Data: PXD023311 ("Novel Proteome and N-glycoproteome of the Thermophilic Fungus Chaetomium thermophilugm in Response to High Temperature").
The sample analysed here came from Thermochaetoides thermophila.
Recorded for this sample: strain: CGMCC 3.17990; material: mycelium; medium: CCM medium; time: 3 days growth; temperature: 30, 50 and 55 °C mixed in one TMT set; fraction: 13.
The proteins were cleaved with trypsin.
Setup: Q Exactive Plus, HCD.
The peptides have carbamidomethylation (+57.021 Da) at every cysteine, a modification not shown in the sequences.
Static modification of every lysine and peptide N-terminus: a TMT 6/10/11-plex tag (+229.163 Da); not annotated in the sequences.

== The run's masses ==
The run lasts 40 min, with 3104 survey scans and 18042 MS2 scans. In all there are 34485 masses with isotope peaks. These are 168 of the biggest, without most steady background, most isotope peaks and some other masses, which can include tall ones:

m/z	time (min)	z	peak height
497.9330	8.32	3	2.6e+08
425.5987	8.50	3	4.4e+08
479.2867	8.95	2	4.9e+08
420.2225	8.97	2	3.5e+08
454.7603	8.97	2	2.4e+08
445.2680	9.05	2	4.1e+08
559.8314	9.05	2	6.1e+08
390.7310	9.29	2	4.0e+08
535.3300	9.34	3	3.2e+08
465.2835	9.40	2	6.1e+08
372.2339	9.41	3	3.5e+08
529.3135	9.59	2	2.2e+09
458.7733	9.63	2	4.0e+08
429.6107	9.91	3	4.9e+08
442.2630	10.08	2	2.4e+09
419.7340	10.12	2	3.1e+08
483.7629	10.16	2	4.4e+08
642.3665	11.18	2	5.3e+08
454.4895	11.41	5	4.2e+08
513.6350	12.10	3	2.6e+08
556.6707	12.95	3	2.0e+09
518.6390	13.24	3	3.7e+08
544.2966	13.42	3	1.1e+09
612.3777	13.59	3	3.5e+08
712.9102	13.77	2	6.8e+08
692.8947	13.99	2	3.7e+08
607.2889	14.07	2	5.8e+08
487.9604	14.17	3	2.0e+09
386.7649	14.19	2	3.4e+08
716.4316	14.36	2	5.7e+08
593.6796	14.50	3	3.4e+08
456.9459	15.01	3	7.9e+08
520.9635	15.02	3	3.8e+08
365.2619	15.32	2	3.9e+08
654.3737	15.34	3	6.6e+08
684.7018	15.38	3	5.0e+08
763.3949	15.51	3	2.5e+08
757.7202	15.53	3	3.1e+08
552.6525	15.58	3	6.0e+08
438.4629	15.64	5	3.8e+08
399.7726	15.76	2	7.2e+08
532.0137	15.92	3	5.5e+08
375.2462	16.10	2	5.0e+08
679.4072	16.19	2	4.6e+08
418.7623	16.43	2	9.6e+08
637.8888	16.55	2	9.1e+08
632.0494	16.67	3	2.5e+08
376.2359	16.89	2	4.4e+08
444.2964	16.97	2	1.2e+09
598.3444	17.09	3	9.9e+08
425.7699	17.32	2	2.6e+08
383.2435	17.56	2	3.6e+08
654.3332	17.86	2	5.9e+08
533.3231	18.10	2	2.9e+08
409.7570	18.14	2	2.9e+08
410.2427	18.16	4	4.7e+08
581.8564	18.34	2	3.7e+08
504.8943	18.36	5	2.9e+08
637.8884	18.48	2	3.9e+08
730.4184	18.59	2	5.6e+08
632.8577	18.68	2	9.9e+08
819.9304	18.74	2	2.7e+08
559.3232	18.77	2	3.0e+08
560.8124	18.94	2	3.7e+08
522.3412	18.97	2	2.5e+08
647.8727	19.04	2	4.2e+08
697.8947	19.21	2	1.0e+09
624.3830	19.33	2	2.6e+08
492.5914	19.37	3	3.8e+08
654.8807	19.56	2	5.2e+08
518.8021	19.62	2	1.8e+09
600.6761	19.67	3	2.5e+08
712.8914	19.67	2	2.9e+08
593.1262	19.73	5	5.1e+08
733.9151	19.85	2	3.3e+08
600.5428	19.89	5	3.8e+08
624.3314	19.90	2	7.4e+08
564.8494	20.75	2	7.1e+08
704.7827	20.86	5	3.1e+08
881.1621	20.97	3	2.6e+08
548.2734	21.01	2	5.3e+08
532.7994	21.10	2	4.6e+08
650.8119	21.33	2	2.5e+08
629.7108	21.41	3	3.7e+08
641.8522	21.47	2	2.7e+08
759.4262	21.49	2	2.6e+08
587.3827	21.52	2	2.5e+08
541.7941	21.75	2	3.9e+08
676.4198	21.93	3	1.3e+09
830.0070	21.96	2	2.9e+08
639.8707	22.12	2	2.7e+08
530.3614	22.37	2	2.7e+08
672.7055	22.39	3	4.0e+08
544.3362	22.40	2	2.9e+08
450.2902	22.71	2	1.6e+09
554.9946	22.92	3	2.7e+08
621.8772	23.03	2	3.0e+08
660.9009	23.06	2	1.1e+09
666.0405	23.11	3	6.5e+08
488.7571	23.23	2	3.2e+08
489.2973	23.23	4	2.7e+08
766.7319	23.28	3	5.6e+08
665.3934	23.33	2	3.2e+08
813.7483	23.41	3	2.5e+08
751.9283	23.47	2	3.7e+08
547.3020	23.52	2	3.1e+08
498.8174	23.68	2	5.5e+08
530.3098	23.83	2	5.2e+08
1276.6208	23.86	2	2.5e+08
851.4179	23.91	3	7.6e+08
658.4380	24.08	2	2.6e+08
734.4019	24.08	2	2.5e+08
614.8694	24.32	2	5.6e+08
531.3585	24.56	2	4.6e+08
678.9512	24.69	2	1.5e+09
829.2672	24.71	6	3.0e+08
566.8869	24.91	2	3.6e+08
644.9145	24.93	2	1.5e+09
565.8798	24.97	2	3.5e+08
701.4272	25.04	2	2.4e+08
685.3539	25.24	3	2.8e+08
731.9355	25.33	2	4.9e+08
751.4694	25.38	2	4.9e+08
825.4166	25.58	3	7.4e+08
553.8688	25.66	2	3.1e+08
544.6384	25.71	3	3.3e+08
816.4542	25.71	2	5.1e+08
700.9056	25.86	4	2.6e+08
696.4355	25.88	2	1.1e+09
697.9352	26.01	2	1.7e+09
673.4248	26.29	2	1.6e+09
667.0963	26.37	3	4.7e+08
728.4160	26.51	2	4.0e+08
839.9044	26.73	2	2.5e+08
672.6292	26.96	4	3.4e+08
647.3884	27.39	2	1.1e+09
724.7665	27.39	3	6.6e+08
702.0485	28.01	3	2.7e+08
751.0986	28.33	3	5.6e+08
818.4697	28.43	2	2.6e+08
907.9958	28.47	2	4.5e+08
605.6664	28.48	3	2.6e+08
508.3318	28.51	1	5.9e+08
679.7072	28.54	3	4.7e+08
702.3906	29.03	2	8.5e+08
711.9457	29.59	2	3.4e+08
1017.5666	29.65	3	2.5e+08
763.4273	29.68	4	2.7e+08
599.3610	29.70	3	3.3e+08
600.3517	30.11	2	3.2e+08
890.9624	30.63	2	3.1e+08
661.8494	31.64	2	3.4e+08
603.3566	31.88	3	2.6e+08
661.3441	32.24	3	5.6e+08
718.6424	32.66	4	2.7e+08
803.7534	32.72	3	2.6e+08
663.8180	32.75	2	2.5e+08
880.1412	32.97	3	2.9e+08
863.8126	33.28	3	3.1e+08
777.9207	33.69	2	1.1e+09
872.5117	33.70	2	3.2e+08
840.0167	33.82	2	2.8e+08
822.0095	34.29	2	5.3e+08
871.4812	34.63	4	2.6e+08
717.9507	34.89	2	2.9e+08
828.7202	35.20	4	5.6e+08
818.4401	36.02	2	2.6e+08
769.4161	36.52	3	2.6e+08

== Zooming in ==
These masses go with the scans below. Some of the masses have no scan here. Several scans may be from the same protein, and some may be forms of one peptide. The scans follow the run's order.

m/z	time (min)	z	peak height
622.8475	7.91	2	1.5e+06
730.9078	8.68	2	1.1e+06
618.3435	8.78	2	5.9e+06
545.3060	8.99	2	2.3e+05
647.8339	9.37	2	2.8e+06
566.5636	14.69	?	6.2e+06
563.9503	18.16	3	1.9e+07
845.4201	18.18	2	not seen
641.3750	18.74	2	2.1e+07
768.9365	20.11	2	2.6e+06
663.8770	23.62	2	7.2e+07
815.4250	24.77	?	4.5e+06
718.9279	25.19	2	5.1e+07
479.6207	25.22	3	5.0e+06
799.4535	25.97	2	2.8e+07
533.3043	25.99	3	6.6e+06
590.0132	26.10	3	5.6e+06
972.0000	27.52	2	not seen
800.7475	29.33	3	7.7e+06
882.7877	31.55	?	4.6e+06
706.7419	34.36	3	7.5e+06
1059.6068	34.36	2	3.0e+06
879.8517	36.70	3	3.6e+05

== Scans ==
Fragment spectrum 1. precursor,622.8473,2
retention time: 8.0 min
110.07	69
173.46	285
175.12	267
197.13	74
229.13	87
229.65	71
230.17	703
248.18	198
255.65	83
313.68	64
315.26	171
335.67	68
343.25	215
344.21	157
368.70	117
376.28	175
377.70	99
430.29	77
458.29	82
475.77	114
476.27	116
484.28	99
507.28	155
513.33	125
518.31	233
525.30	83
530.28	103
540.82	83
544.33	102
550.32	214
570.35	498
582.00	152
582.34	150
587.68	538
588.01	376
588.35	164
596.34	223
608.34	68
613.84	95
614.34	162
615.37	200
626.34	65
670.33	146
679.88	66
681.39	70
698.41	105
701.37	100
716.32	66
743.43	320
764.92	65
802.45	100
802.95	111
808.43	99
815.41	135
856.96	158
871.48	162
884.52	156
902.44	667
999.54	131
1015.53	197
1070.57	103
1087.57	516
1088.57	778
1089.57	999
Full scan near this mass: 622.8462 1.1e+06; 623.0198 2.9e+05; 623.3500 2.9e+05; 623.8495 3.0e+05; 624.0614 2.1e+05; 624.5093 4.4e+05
Putative peptide: ISNAQQQAR
Confidence: confident
Source protein: RING-type domain-containing protein (CTHT_0064260, G0SEM3, Chaetomium thermophilum)
What each peak is: 175.12 y1; 229.13 y2-NH3; 230.17 cleaved tag; 315.26 a1; 343.25 b1; 430.29 b2; 544.33 b3; 613.84 precursor-H2O^2; 614.34 precursor-NH3^2; 615.37 b4; 701.37 y6; 743.43 b5; 815.41 y7; 871.48 b6; 902.44 y8; 999.54 b7; 1070.57 b8

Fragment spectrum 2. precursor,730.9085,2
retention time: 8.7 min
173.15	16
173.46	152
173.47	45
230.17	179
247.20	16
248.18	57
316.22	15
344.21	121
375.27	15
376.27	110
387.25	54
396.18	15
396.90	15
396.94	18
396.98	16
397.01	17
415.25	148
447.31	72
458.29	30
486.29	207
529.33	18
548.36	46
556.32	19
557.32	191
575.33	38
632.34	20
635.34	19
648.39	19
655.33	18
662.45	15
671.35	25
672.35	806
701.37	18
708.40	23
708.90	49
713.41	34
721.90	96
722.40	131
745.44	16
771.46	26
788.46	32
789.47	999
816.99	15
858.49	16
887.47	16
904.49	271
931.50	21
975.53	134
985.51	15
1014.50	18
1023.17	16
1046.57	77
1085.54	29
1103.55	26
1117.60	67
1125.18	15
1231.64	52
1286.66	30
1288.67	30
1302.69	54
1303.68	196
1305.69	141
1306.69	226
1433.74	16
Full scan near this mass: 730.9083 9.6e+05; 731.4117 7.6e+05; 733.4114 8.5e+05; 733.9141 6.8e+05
Putative peptide: NAAAN[Deamidated]GPSTAK
Confidence: confident
Source protein: Sphingolipid delta(4)-desaturase (CTHT_0063770, G0SEH5, Chaetomium thermophilum)
What each peak is: 230.17 cleaved tag; 316.22 a1; 344.21 b1; 376.27 y1; 387.25 a2; 415.25 b2; 447.31 y2; 458.29 a3; 486.29 b3; 529.33 a4; 548.36 y3; 557.32 b4; 655.33 b5-NH3; 672.35 b5; 721.90 precursor-H2O^2; 722.40 precursor-NH3^2; 771.46 y6-H2O; 789.47 y6; 887.47 y7-NH3; 904.49 y7; 975.53 y8; 1014.50 b9; 1046.57 y9; 1085.54 b10; 1117.60 y10

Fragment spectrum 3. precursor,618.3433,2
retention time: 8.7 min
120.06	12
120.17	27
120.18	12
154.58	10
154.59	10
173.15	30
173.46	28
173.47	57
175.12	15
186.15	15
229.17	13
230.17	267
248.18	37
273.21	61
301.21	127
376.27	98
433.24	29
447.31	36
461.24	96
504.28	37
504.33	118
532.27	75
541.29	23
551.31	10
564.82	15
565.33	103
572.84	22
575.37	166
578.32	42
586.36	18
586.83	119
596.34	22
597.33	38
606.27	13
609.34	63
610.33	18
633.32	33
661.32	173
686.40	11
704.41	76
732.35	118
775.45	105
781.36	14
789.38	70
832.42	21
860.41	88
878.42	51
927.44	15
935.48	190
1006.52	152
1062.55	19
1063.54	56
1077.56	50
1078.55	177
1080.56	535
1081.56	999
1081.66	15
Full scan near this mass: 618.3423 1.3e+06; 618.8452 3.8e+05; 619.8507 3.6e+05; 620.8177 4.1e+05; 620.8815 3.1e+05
Putative peptide: ACAEAGAK
Confidence: confident
Source protein: Uncharacterized protein (CTHT_0044120, G0S908, Chaetomium thermophilum)
What each peak is: 230.17 cleaved tag; 273.21 a1; 301.21 b1; 376.27 y1; 433.24 a2; 447.31 y2; 461.24 b2; 504.28 a3; 504.33 y3; 532.27 b3; 575.37 y4; 609.34 precursor-H2O^2; 633.32 a4; 661.32 b4; 686.40 y5-H2O; 704.41 y5; 732.35 b5; 775.45 y6; 789.38 b6; 832.42 a7; 860.41 b7; 935.48 y7

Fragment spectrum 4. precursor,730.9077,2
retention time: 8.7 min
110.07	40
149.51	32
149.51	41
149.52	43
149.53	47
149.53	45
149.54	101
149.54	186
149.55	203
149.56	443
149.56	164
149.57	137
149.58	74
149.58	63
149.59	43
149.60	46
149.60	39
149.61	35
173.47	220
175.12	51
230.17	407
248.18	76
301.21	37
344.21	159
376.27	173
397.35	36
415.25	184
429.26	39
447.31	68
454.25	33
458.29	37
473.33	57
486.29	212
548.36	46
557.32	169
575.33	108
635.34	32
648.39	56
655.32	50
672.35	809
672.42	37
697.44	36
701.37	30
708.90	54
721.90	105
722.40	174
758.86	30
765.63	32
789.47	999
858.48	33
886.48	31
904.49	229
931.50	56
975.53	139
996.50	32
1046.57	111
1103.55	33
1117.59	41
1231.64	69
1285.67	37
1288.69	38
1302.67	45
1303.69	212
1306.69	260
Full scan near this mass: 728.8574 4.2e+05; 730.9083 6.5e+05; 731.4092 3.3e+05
The same precursor as scan 2 and at about the same time. The peaks in common include scan 2's y1, y2, y3, y6, y7, y8, y9 and y10.
Putative peptide: NAAAN[Deamidated]GPSTAK
Confidence: confident
Source protein: Sphingolipid delta(4)-desaturase (CTHT_0063770, G0SEH5, Chaetomium thermophilum)
What each peak is: 230.17 cleaved tag; 344.21 b1; 376.27 y1; 415.25 b2; 447.31 y2; 458.29 a3; 486.29 b3; 548.36 y3; 557.32 b4; 655.32 b5-NH3; 672.35 b5; 721.90 precursor-H2O^2; 722.40 precursor-NH3^2; 789.47 y6; 886.48 y7-H2O; 904.49 y7; 975.53 y8; 996.50 b9-H2O; 1046.57 y9; 1117.59 y10

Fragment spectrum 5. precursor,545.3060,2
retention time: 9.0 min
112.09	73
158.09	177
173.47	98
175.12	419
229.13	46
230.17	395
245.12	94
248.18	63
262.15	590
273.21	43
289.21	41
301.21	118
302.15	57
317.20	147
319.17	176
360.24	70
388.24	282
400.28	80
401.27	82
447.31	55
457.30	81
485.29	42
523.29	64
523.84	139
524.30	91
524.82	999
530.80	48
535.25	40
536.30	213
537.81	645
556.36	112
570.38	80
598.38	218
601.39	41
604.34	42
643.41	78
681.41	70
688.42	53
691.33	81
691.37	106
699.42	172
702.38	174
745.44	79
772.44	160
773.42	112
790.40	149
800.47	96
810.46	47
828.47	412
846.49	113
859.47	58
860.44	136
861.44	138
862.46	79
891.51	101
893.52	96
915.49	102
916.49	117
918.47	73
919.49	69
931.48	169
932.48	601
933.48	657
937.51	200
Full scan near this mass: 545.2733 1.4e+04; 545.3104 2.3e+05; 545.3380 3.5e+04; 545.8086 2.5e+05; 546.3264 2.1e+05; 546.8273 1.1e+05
Putative peptide: SAPITESR
Confidence: confident
Source protein: Putative transcription initiation factor (CTHT_0023850, G0S527, Chaetomium thermophilum)
What each peak is: 112.09 immonium R-NH3; 158.09 y1-NH3; 175.12 y1; 230.17 cleaved tag; 245.12 y2-NH3; 262.15 y2; 289.21 a1; 317.20 b1; 360.24 a2; 388.24 b2; 457.30 a3; 485.29 b3; 536.30 precursor-H2O^2; 570.38 a4; 598.38 b4; 681.41 b5-H2O; 699.42 b5; 702.38 y6; 773.42 y7; 800.47 a6; 810.46 b6-H2O; 828.47 b6; 915.49 b7; 916.49 b7 isotope

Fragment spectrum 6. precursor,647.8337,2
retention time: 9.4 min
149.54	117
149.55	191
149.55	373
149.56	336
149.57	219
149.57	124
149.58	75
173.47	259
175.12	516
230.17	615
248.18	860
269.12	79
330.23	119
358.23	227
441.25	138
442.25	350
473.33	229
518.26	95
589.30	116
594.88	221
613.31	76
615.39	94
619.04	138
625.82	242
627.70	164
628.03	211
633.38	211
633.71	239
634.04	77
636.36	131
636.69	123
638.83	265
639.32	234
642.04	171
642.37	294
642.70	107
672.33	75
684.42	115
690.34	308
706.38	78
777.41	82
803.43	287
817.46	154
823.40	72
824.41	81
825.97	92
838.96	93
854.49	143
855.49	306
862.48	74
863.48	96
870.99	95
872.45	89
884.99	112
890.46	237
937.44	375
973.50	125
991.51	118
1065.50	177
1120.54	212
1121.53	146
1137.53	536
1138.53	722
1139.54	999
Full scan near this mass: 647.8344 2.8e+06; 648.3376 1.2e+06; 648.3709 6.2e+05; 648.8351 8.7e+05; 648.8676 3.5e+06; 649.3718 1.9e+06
Putative peptide: QCATLSTER
Confidence: confident
Source protein: RING-type domain-containing protein (CTHT_0064260, G0SEM3, Chaetomium thermophilum)
What each peak is: 175.12 y1; 230.17 cleaved tag; 330.23 a1; 358.23 b1; 518.26 b2; 589.30 b3; 638.83 precursor-H2O^2; 639.32 precursor-NH3^2; 672.33 b4-H2O; 690.34 b4; 706.38 y6; 777.41 y7; 803.43 b5; 872.45 b6-H2O; 890.46 b6; 937.44 y8; 973.50 b7-H2O; 991.51 b7; 1120.54 b8

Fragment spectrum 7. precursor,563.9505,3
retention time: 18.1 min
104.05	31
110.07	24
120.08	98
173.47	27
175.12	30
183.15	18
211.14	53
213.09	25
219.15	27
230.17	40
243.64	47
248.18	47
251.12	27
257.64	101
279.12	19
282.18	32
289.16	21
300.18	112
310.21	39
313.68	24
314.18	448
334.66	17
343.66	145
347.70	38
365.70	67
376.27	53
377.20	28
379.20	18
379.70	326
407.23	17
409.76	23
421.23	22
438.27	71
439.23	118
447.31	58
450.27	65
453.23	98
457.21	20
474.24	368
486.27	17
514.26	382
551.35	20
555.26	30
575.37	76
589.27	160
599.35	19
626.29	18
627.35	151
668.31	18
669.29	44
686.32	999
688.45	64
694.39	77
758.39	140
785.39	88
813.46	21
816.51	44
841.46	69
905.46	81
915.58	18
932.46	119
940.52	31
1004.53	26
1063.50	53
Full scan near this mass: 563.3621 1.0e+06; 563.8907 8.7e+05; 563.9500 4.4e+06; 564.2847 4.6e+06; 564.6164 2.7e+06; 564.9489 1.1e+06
Putative peptide: M[Oxidation]HLMFVPDGQGGR
Confidence: confident
Source protein: H/ACA ribonucleoprotein complex subunit NOP10 (CTHT_0027550, G0S761, Chaetomium thermophilum)
What each peak is: 104.05 immonium M; 110.07 immonium H; 120.08 immonium F; 175.12 y1; 213.09 internal-PD; 230.17 cleaved tag; 251.12 internal-MF-CO; 257.64 b2^2; 279.12 internal-MF; 289.16 y3; 314.18 b3^2; 334.66 y7-H2O^2; 343.66 y7^2; 377.20 b1; 379.70 b4^2; 450.27 b2-CH4SO; 453.23 b5^2; 457.21 y5-NH3; 474.24 y5; 486.27 a2; 514.26 b2; 589.27 y6; 599.35 a3; 627.35 b3; 668.31 y7-H2O; 669.29 y7-NH3; 686.32 y7; 694.39 b4-CH4SO; 758.39 b4; 785.39 y8; 841.46 b5-CH4SO; 905.46 b5; 932.46 y9; 940.52 b6-CH4SO; 1004.53 b6; 1063.50 y10

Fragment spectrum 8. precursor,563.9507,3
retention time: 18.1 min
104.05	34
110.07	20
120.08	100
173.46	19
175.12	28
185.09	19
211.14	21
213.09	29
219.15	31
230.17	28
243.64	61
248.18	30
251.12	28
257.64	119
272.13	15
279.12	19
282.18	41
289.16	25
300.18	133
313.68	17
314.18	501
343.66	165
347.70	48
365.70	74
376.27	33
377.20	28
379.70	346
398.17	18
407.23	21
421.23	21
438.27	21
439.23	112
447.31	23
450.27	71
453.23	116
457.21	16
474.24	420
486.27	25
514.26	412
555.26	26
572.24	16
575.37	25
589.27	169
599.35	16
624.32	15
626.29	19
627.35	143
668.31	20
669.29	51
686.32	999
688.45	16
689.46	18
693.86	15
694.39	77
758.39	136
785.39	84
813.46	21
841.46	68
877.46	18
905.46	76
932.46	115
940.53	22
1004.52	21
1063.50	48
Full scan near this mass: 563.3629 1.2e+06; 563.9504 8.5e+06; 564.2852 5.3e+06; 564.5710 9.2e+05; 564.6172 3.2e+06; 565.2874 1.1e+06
Same precursor as scan 7 and at about the same time. Shared peaks include that scan's y3, y5, y6, y7, y7^2, y8, y9 and y10.
Putative peptide: M[Oxidation]HLMFVPDGQGGR
Confidence: confident
Source protein: H/ACA ribonucleoprotein complex subunit NOP10 (CTHT_0027550, G0S761, Chaetomium thermophilum)
What each peak is: 104.05 immonium M; 110.07 immonium H; 120.08 immonium F; 175.12 y1; 185.09 internal-PD-CO; 213.09 internal-PD; 230.17 cleaved tag; 251.12 internal-MF-CO; 257.64 b2^2; 272.13 y3-NH3; 279.12 internal-MF; 289.16 y3; 314.18 b3^2; 343.66 y7^2; 377.20 b1; 379.70 b4^2; 398.17 internal-PDGQ; 450.27 b2-CH4SO; 453.23 b5^2; 457.21 y5-NH3; 474.24 y5; 486.27 a2; 514.26 b2; 572.24 y6-NH3; 589.27 y6; 599.35 a3; 627.35 b3; 668.31 y7-H2O; 669.29 y7-NH3; 686.32 y7; 694.39 b4-CH4SO; 758.39 b4; 785.39 y8; 841.46 b5-CH4SO; 877.46 a5; 905.46 b5; 932.46 y9; 940.53 b6-CH4SO; 1004.52 b6; 1063.50 y10

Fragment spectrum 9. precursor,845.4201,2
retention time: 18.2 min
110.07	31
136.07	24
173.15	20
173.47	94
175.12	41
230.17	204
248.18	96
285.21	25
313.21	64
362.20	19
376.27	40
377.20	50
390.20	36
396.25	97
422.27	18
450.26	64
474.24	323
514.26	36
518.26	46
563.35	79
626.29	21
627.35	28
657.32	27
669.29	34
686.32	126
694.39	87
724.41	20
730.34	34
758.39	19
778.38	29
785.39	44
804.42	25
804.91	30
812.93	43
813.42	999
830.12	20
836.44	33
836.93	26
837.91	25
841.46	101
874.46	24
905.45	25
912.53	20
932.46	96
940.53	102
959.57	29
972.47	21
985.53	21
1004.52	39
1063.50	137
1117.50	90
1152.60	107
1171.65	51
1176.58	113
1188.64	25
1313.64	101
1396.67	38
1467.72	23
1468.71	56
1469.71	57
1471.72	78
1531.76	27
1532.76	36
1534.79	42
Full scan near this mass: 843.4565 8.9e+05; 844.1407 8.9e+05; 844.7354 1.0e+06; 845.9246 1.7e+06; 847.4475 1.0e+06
The same neutral mass as scan 7, at another charge and at about the same time. Recurring here: scan 7's b5, b6, y1, y5, y7, y8, y9 and y10.
Putative peptide: M[Oxidation]HLMFVPDGQGGR
Confidence: confident
Source protein: H/ACA ribonucleoprotein complex subunit NOP10 (CTHT_0027550, G0S761, Chaetomium thermophilum)
What each peak is: 110.07 immonium H; 175.12 y1; 230.17 cleaved tag; 377.20 b1; 450.26 b2-CH4SO; 474.24 y5; 514.26 b2; 563.35 b3-CH4SO; 627.35 b3; 657.32 y12^2; 669.29 y7-NH3; 686.32 y7; 694.39 b4-CH4SO; 758.39 b4; 785.39 y8; 813.42 precursor-CH4SO^2; 841.46 b5-CH4SO; 905.45 b5; 932.46 y9; 940.53 b6-CH4SO; 1004.52 b6; 1063.50 y10; 1152.60 b8-CH4SO; 1176.58 y11; 1313.64 y12

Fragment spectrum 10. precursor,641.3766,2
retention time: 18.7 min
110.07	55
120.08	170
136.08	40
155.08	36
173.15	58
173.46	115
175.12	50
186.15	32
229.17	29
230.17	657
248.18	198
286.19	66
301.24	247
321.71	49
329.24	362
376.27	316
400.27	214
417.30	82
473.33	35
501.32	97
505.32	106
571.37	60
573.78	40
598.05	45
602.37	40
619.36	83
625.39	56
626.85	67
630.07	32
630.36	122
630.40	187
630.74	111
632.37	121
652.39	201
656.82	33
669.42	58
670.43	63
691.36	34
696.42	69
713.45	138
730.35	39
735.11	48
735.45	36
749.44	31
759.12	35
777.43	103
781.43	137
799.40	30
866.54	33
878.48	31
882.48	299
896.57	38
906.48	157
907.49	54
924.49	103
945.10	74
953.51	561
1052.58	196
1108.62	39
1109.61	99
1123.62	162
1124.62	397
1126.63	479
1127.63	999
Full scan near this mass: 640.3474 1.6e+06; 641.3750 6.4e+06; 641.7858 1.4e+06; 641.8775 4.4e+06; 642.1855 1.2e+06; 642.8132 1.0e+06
Putative peptide: VATEFEK
Confidence: confident
Source protein: RRM domain-containing protein (CTHT_0071590, G0SFP4, Chaetomium thermophilum)
What each peak is: 120.08 immonium F; 230.17 cleaved tag; 301.24 a1; 329.24 b1; 376.27 y1; 400.27 b2; 473.33 a3; 501.32 b3; 505.32 y2; 602.37 a4; 630.36 b4; 632.37 precursor-H2O^2; 652.39 y3; 749.44 a5; 777.43 b5; 781.43 y4; 878.48 a6; 882.48 y5; 906.48 b6; 953.51 y6

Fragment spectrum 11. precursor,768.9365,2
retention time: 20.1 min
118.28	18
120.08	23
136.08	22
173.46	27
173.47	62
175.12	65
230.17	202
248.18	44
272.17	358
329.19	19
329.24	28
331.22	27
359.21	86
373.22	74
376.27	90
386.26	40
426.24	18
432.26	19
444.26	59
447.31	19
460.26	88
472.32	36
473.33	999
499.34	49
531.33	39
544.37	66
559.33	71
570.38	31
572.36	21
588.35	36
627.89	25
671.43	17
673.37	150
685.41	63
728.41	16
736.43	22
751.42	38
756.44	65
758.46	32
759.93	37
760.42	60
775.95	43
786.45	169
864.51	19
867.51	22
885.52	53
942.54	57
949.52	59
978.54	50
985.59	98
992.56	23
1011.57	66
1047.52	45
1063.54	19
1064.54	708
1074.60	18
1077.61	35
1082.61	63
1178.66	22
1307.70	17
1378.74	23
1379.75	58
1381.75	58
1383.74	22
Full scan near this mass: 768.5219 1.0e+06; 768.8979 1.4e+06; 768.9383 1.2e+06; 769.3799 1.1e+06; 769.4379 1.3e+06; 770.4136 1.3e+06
Putative peptide: ETVNLYDPK
Confidence: confident
Source protein: Sphingolipid delta(4)-desaturase (CTHT_0063770, G0SEH5, Chaetomium thermophilum)
What each peak is: 136.08 immonium Y; 230.17 cleaved tag; 331.22 a1; 359.21 b1; 376.27 y1; 432.26 a2; 460.26 b2; 473.33 y2; 531.33 a3; 559.33 b3; 588.35 y3; 673.37 b4; 751.42 y4; 758.46 a5; 759.93 precursor-H2O^2; 760.42 precursor-NH3^2; 786.45 b5; 864.51 y5; 949.52 b6; 978.54 y6; 1047.52 b7-NH3; 1064.54 b7; 1077.61 y7; 1178.66 y8

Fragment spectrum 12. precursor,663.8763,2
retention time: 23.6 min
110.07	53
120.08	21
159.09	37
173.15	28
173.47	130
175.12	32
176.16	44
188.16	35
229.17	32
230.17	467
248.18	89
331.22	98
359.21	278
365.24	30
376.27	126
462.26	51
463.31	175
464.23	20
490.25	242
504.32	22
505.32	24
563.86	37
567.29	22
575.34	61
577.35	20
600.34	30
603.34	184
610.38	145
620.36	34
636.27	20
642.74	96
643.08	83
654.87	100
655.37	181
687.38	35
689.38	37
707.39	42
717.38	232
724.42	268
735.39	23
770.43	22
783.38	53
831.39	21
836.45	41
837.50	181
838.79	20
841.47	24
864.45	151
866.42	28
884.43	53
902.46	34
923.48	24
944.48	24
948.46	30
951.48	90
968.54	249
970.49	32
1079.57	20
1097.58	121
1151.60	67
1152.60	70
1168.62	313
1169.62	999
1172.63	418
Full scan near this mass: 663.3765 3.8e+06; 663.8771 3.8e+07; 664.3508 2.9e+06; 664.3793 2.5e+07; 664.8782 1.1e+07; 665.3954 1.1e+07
Putative peptide: EMLNFSK
Confidence: confident
Source protein: T-complex protein 1 subunit theta-like protein (CTHT_0026160, G0S6B5, Chaetomium thermophilum)
What each peak is: 120.08 immonium F; 230.17 cleaved tag; 331.22 a1; 359.21 b1; 376.27 y1; 462.26 a2; 463.31 y2; 490.25 b2; 575.34 a3; 603.34 b3; 610.38 y3; 654.87 precursor-H2O^2; 655.37 precursor-NH3^2; 689.38 a4; 707.39 y4-NH3; 717.38 b4; 724.42 y4; 836.45 a5; 837.50 y5; 864.45 b5; 923.48 a6; 951.48 b6; 968.54 y6

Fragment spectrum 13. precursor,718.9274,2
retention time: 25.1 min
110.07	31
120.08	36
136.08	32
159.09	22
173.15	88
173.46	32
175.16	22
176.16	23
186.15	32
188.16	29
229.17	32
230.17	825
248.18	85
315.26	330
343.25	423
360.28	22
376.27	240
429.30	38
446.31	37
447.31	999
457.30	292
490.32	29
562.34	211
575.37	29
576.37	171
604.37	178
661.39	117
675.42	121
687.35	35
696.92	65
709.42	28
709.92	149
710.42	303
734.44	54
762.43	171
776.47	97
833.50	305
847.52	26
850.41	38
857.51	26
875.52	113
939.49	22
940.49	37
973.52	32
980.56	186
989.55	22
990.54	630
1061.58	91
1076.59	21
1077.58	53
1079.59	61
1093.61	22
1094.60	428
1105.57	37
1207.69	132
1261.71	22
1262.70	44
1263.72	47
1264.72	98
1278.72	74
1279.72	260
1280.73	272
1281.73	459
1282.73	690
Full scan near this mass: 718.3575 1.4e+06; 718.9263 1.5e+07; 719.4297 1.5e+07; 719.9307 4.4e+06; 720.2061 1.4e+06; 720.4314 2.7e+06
Putative peptide: INFGTIDAK
Confidence: confident
Source protein: Protein disulfide-isomerase (CTHT_0067360, G0SGS2, Chaetomium thermophilum)
What each peak is: 120.08 immonium F; 230.17 cleaved tag; 315.26 a1; 343.25 b1; 376.27 y1; 429.30 a2; 447.31 y2; 457.30 b2; 562.34 y3; 576.37 a3; 604.37 b3; 661.39 b4; 675.42 y4; 709.92 precursor-H2O^2; 710.42 precursor-NH3^2; 734.44 a5; 762.43 b5; 776.47 y5; 833.50 y6; 847.52 a6; 857.51 b6-H2O; 875.52 b6; 973.52 b7-NH3; 980.56 y7; 990.54 b7; 1061.58 b8; 1076.59 y8-H2O; 1077.58 y8-NH3; 1094.60 y8

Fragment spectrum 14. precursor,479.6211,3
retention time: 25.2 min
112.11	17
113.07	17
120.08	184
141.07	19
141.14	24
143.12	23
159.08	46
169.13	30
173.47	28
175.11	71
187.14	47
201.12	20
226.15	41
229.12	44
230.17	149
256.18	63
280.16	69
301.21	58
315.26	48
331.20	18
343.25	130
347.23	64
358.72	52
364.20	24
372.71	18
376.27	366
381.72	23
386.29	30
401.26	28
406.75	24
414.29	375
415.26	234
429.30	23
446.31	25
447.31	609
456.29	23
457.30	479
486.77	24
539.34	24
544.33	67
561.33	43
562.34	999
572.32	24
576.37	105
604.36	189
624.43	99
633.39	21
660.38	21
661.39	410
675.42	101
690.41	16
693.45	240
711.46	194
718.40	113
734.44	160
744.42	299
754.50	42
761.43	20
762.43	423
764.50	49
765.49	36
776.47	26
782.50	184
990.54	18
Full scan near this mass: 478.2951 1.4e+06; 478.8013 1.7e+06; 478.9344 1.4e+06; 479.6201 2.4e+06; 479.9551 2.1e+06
The same neutral mass as scan 13, in a different charge state and at about the same time. Shared peaks include that scan's b4, b5, b7, y1, y2, y3, y4 and y5.
Putative peptide: INFGTIDAK
Confidence: confident
Source protein: Protein disulfide-isomerase (CTHT_0067360, G0SGS2, Chaetomium thermophilum)
What each peak is: 120.08 immonium F; 141.07 internal-GT-H2O; 159.08 internal-GT; 201.12 internal-ID-CO; 229.12 internal-ID; 230.17 cleaved tag; 315.26 a1; 343.25 b1; 376.27 y1; 429.30 a2; 447.31 y2; 457.30 b2; 544.33 y3-H2O; 562.34 y3; 576.37 a3; 604.36 b3; 633.39 a4; 661.39 b4; 675.42 y4; 734.44 a5; 744.42 b5-H2O; 762.43 b5; 776.47 y5; 990.54 b7

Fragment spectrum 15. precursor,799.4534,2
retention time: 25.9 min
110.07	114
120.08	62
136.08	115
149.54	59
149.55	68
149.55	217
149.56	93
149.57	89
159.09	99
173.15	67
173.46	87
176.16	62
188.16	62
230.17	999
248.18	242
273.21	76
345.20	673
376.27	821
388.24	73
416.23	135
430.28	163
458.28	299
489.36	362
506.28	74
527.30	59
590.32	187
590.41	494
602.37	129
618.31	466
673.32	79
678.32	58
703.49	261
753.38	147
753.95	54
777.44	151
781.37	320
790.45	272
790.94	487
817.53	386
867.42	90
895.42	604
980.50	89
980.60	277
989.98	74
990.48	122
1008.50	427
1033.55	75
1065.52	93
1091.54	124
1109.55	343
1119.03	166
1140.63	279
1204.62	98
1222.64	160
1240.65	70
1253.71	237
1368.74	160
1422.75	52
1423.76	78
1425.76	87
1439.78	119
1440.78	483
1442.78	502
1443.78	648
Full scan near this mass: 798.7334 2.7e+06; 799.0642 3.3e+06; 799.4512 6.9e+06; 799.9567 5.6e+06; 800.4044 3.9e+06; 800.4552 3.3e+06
Putative peptide: DLCYNLTLK
Confidence: confident
Source protein: Fe2OG dioxygenase domain-containing protein (CTHT_0064990, G0SG45, Chaetomium thermophilum)
What each peak is: 136.08 immonium Y; 230.17 cleaved tag; 345.20 b1; 376.27 y1; 430.28 a2; 458.28 b2; 489.36 y2; 590.32 a3; 590.41 y3; 618.31 b3; 703.49 y4; 753.38 a4; 781.37 b4; 790.45 precursor-H2O^2; 790.94 precursor-NH3^2; 817.53 y5; 867.42 a5; 895.42 b5; 980.50 a6; 980.60 y6; 990.48 b6-H2O; 1008.50 b6; 1091.54 b7-H2O; 1109.55 b7; 1140.63 y7; 1204.62 b8-H2O; 1222.64 b8; 1253.71 y8

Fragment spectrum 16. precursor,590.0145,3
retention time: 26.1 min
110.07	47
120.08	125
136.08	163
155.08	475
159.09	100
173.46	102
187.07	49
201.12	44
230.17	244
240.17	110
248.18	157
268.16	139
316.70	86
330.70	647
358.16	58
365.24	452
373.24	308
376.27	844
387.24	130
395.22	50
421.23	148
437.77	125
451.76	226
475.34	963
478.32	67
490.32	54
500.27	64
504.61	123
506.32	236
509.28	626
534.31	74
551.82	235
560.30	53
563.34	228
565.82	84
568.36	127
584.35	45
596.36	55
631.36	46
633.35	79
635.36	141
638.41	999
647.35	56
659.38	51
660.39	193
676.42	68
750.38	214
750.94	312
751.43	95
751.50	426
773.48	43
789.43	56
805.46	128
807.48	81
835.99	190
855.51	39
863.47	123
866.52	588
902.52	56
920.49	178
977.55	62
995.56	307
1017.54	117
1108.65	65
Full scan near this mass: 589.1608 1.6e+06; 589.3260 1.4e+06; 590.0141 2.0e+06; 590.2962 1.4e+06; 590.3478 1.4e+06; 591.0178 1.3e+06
Putative peptide: PGIYLEDLYVK
Confidence: confident
Source protein: N-acetyltransferase-like protein (CTHT_0064840, G0SG30, Chaetomium thermophilum)
What each peak is: 136.08 immonium Y; 230.17 cleaved tag; 358.16 internal-LED; 376.27 y1; 475.34 y2; 638.41 y3; 660.39 b4; 773.48 b5; 866.52 y5; 902.52 b6; 977.55 y6-H2O; 995.56 y6; 1017.54 b7; 1108.65 y7

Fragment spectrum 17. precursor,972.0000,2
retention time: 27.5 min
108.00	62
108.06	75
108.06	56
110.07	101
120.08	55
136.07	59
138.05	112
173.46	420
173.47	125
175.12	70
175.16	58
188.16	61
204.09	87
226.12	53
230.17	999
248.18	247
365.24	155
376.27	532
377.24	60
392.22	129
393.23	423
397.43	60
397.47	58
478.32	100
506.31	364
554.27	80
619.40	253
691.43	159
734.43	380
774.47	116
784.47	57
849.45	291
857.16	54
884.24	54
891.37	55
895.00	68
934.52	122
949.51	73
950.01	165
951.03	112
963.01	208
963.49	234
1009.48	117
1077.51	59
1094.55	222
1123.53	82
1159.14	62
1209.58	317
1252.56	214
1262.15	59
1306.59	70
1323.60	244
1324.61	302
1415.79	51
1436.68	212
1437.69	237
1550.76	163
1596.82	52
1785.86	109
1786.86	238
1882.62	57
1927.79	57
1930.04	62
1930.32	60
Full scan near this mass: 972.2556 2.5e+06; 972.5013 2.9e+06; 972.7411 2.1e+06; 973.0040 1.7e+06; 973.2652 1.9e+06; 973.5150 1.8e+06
Putative peptide: YLLDDCNEALMK
Confidence: confident
Source protein: Putative cohesin complex protein (CTHT_0056640, G0SCB6, Chaetomium thermophilum)
What each peak is: 136.07 immonium Y; 230.17 cleaved tag; 365.24 a1; 376.27 y1; 393.23 b1; 478.32 a2; 506.31 b2; 619.40 b3; 691.43 y4; 734.43 b4; 849.45 b5; 934.52 y6; 963.49 precursor-NH3^2; 1009.48 b6; 1094.55 y7; 1123.53 b7; 1209.58 y8; 1252.56 b8; 1306.59 b9-NH3; 1323.60 b9; 1324.61 y9; 1436.68 b10; 1437.69 y10; 1550.76 y11

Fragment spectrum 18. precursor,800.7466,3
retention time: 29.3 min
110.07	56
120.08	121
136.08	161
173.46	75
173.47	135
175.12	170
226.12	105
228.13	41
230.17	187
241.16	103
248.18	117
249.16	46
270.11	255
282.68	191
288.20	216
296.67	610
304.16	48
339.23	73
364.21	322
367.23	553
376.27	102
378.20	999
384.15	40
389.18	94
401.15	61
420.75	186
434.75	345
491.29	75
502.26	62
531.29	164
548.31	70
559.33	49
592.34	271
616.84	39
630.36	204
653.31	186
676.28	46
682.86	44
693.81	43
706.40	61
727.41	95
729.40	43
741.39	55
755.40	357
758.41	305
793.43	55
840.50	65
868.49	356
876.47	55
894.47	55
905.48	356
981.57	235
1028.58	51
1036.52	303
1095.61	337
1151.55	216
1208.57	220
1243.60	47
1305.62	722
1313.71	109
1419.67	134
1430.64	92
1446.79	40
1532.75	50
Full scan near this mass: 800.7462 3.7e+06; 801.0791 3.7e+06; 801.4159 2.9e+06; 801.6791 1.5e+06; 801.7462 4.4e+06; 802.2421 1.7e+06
Putative peptide: HPQYLLNPGDMFQVNIER
Confidence: confident
Source protein: Small ribosomal subunit protein uS4m (CTHT_0032490, G0S573, Chaetomium thermophilum)
What each peak is: 110.07 immonium H; 120.08 immonium F; 136.08 immonium Y; 175.12 y1; 226.12 internal-PQ; 228.13 internal-LN; 230.17 cleaved tag; 270.11 internal-PGD; 296.67 b3^2; 304.16 y2; 339.23 a1; 367.23 b1; 378.20 b4^2; 384.15 internal-NPGD; 389.18 internal-PQY; 401.15 internal-PGDM; 434.75 b5^2; 491.29 b6^2; 502.26 internal-PQYL; 531.29 y4; 548.31 b7^2; 592.34 b3; 616.84 b9-NH3^2; 630.36 y5; 653.31 y11^2; 676.28 internal-PGDMFQ; 682.86 b10^2; 727.41 a4; 741.39 y6-NH3; 755.40 b4; 758.41 y6; 840.50 a5; 868.49 b5; 905.48 y7; 981.57 b6; 1036.52 y8; 1095.61 b7; 1151.55 y9; 1208.57 y10; 1305.62 y11; 1419.67 y12; 1532.75 y13

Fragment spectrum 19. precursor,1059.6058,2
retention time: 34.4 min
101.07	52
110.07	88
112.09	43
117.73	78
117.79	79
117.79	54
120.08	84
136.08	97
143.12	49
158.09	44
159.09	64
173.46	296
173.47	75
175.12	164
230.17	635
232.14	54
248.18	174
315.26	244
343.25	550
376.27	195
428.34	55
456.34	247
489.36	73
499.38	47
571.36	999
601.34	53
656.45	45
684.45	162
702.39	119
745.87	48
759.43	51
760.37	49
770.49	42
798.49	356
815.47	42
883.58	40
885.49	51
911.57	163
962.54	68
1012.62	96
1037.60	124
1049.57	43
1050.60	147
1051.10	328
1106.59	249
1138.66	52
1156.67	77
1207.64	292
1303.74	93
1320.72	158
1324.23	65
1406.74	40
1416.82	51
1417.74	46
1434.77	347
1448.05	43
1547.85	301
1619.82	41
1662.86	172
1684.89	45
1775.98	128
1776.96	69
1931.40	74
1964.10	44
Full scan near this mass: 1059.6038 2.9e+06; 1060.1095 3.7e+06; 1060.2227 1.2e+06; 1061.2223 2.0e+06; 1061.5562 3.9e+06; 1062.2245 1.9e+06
Putative peptide: LIDINLTGSFLTAQAVGR
Confidence: confident
Source protein: Uncharacterized protein (CTHT_0044120, G0S908, Chaetomium thermophilum)
What each peak is: 101.07 immonium Q; 112.09 immonium R-NH3; 120.08 immonium F; 158.09 y1-NH3; 175.12 y1; 230.17 cleaved tag; 232.14 y2; 315.26 a1; 343.25 b1; 428.34 a2; 456.34 b2; 571.36 b3; 601.34 y6; 656.45 a4; 684.45 b4; 702.39 y7; 770.49 a5; 798.49 b5; 815.47 y8; 883.58 a6; 911.57 b6; 962.54 y9; 1012.62 b7; 1049.57 y10; 1050.60 precursor-H2O^2; 1051.10 precursor-NH3^2; 1106.59 y11; 1138.66 b9-H2O; 1156.67 b9; 1207.64 y12; 1303.74 b10; 1320.72 y13; 1416.82 b11; 1417.74 y14-NH3; 1434.77 y14; 1547.85 y15; 1662.86 y16

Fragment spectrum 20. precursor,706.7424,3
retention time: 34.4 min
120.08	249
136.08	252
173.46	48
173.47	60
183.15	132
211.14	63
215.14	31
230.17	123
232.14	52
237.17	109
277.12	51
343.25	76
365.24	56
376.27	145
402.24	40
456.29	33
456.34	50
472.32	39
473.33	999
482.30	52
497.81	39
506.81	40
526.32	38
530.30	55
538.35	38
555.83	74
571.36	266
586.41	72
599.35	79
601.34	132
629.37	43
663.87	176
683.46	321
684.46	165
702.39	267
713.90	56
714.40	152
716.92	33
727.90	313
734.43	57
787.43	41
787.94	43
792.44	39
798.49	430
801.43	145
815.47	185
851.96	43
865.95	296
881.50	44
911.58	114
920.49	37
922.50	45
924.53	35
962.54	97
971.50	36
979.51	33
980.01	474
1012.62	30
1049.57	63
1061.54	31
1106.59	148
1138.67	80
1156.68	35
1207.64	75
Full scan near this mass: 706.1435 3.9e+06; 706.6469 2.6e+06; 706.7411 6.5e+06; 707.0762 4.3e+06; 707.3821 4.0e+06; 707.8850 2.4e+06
The same neutral mass as scan 19, in a different charge state and at about the same time. Recurring here: scan 19's y2, y6, y7, y8, y9, y10, y11 and y12.
Putative peptide: LIDINLTGSFLTAQAVGR
Confidence: confident
Source protein: Uncharacterized protein (CTHT_0044120, G0S908, Chaetomium thermophilum)
What each peak is: 120.08 immonium F; 230.17 cleaved tag; 232.14 y2; 343.25 b1; 402.24 y4; 456.34 b2; 530.30 y5; 571.36 b3; 601.34 y6; 702.39 y7; 798.49 b5; 815.47 y8; 911.58 b6; 962.54 y9; 1012.62 b7; 1049.57 y10; 1106.59 y11; 1138.67 b9-H2O; 1156.68 b9; 1207.64 y12

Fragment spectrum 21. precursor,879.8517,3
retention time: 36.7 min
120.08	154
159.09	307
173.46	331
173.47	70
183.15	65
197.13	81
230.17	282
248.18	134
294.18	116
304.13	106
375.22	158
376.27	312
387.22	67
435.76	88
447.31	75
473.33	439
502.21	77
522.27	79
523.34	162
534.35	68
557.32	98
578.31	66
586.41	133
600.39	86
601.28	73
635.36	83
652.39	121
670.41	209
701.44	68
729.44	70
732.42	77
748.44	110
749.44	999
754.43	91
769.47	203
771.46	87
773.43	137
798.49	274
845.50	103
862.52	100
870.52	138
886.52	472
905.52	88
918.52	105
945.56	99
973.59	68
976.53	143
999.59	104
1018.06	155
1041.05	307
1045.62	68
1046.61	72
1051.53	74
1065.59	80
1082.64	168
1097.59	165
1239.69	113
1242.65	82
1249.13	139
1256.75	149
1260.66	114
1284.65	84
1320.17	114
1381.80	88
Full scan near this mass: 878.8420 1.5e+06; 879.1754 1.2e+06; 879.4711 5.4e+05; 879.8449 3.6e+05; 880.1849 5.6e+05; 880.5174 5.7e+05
Putative peptide: SGALNTIPVWLPLTFPDIPK
Confidence: confident
Source protein: DNA-directed RNA polymerase (CTHT_0035550, G0S6Z1, Chaetomium thermophilum)
What each peak is: 120.08 immonium F; 159.09 immonium W; 230.17 cleaved tag; 376.27 y1; 473.33 y2; 586.41 y3; 701.44 y4; 773.43 b6; 798.49 y5; 886.52 b7; 945.56 y6; 1046.61 y7; 1082.64 b9; 1256.75 y9; 1381.80 b11

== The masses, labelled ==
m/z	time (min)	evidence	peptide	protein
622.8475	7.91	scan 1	ISNAQQQAR	RING-type domain-containing protein (G0SEM3)
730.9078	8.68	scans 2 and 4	NAAAN[Deamidated]GPSTAK	Sphingolipid delta(4)-desaturase (G0SEH5)
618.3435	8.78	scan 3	ACAEAGAK	Uncharacterized protein (G0S908)
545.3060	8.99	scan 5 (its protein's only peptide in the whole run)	SAPITESR	Putative transcription initiation factor (G0S527) (rests on one peptide)
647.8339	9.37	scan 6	QCATLSTER	RING-type domain-containing protein (G0SEM3)
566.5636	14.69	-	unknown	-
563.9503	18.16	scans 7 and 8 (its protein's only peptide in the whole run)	M[Oxidation]HLMFVPDGQGGR	H/ACA ribonucleoprotein complex subunit NOP10 (G0S761) (rests on one peptide)
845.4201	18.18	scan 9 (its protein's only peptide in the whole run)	M[Oxidation]HLMFVPDGQGGR	H/ACA ribonucleoprotein complex subunit NOP10 (G0S761) (rests on one peptide)
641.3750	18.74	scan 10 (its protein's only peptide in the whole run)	VATEFEK	RRM domain-containing protein (G0SFP4) (rests on one peptide)
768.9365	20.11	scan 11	ETVNLYDPK	Sphingolipid delta(4)-desaturase (G0SEH5)
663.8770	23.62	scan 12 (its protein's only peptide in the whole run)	EMLNFSK	T-complex protein 1 subunit theta-like protein (G0S6B5) (rests on one peptide)
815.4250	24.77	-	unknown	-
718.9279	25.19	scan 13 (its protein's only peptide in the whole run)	INFGTIDAK	Protein disulfide-isomerase (G0SGS2) (rests on one peptide)
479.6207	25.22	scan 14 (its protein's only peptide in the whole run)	INFGTIDAK	Protein disulfide-isomerase (G0SGS2) (rests on one peptide)
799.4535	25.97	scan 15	DLCYNLTLK	Fe2OG dioxygenase domain-containing protein (G0SG45)
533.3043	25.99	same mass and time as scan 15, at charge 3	DLCYNLTLK	Fe2OG dioxygenase domain-containing protein (G0SG45)
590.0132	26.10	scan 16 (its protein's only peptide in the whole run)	PGIYLEDLYVK	N-acetyltransferase-like protein (G0SG30) (rests on one peptide)
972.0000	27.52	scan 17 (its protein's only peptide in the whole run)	YLLDDCNEALMK	Putative cohesin complex protein (G0SCB6) (rests on one peptide)
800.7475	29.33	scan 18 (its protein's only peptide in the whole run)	HPQYLLNPGDMFQVNIER	Small ribosomal subunit protein uS4m (G0S573) (rests on one peptide)
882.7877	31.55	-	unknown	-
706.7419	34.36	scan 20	LIDINLTGSFLTAQAVGR	Uncharacterized protein (G0S908)
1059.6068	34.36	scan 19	LIDINLTGSFLTAQAVGR	Uncharacterized protein (G0S908)
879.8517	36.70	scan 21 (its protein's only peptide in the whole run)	SGALNTIPVWLPLTFPDIPK	DNA-directed RNA polymerase (G0S6Z1) (rests on one peptide)

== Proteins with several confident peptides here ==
- Scans 1 and 6: 2 peptides of RING-type domain-containing protein (CTHT_0064260, G0SEM3, Chaetomium thermophilum). These scans cover residues 240-248 and 401-409 of its 1106 residues.
- Scans 2, 4 and 11: 2 peptides of Sphingolipid delta(4)-desaturase (CTHT_0063770, G0SEH5, Chaetomium thermophilum). These scans cover residues 5-15 and 28-36 of its 391 residues.
- Scans 3, 19 and 20: 2 peptides of Uncharacterized protein (CTHT_0044120, G0S908, Chaetomium thermophilum). These scans cover residues 104-111 and 192-209 of its 334 residues.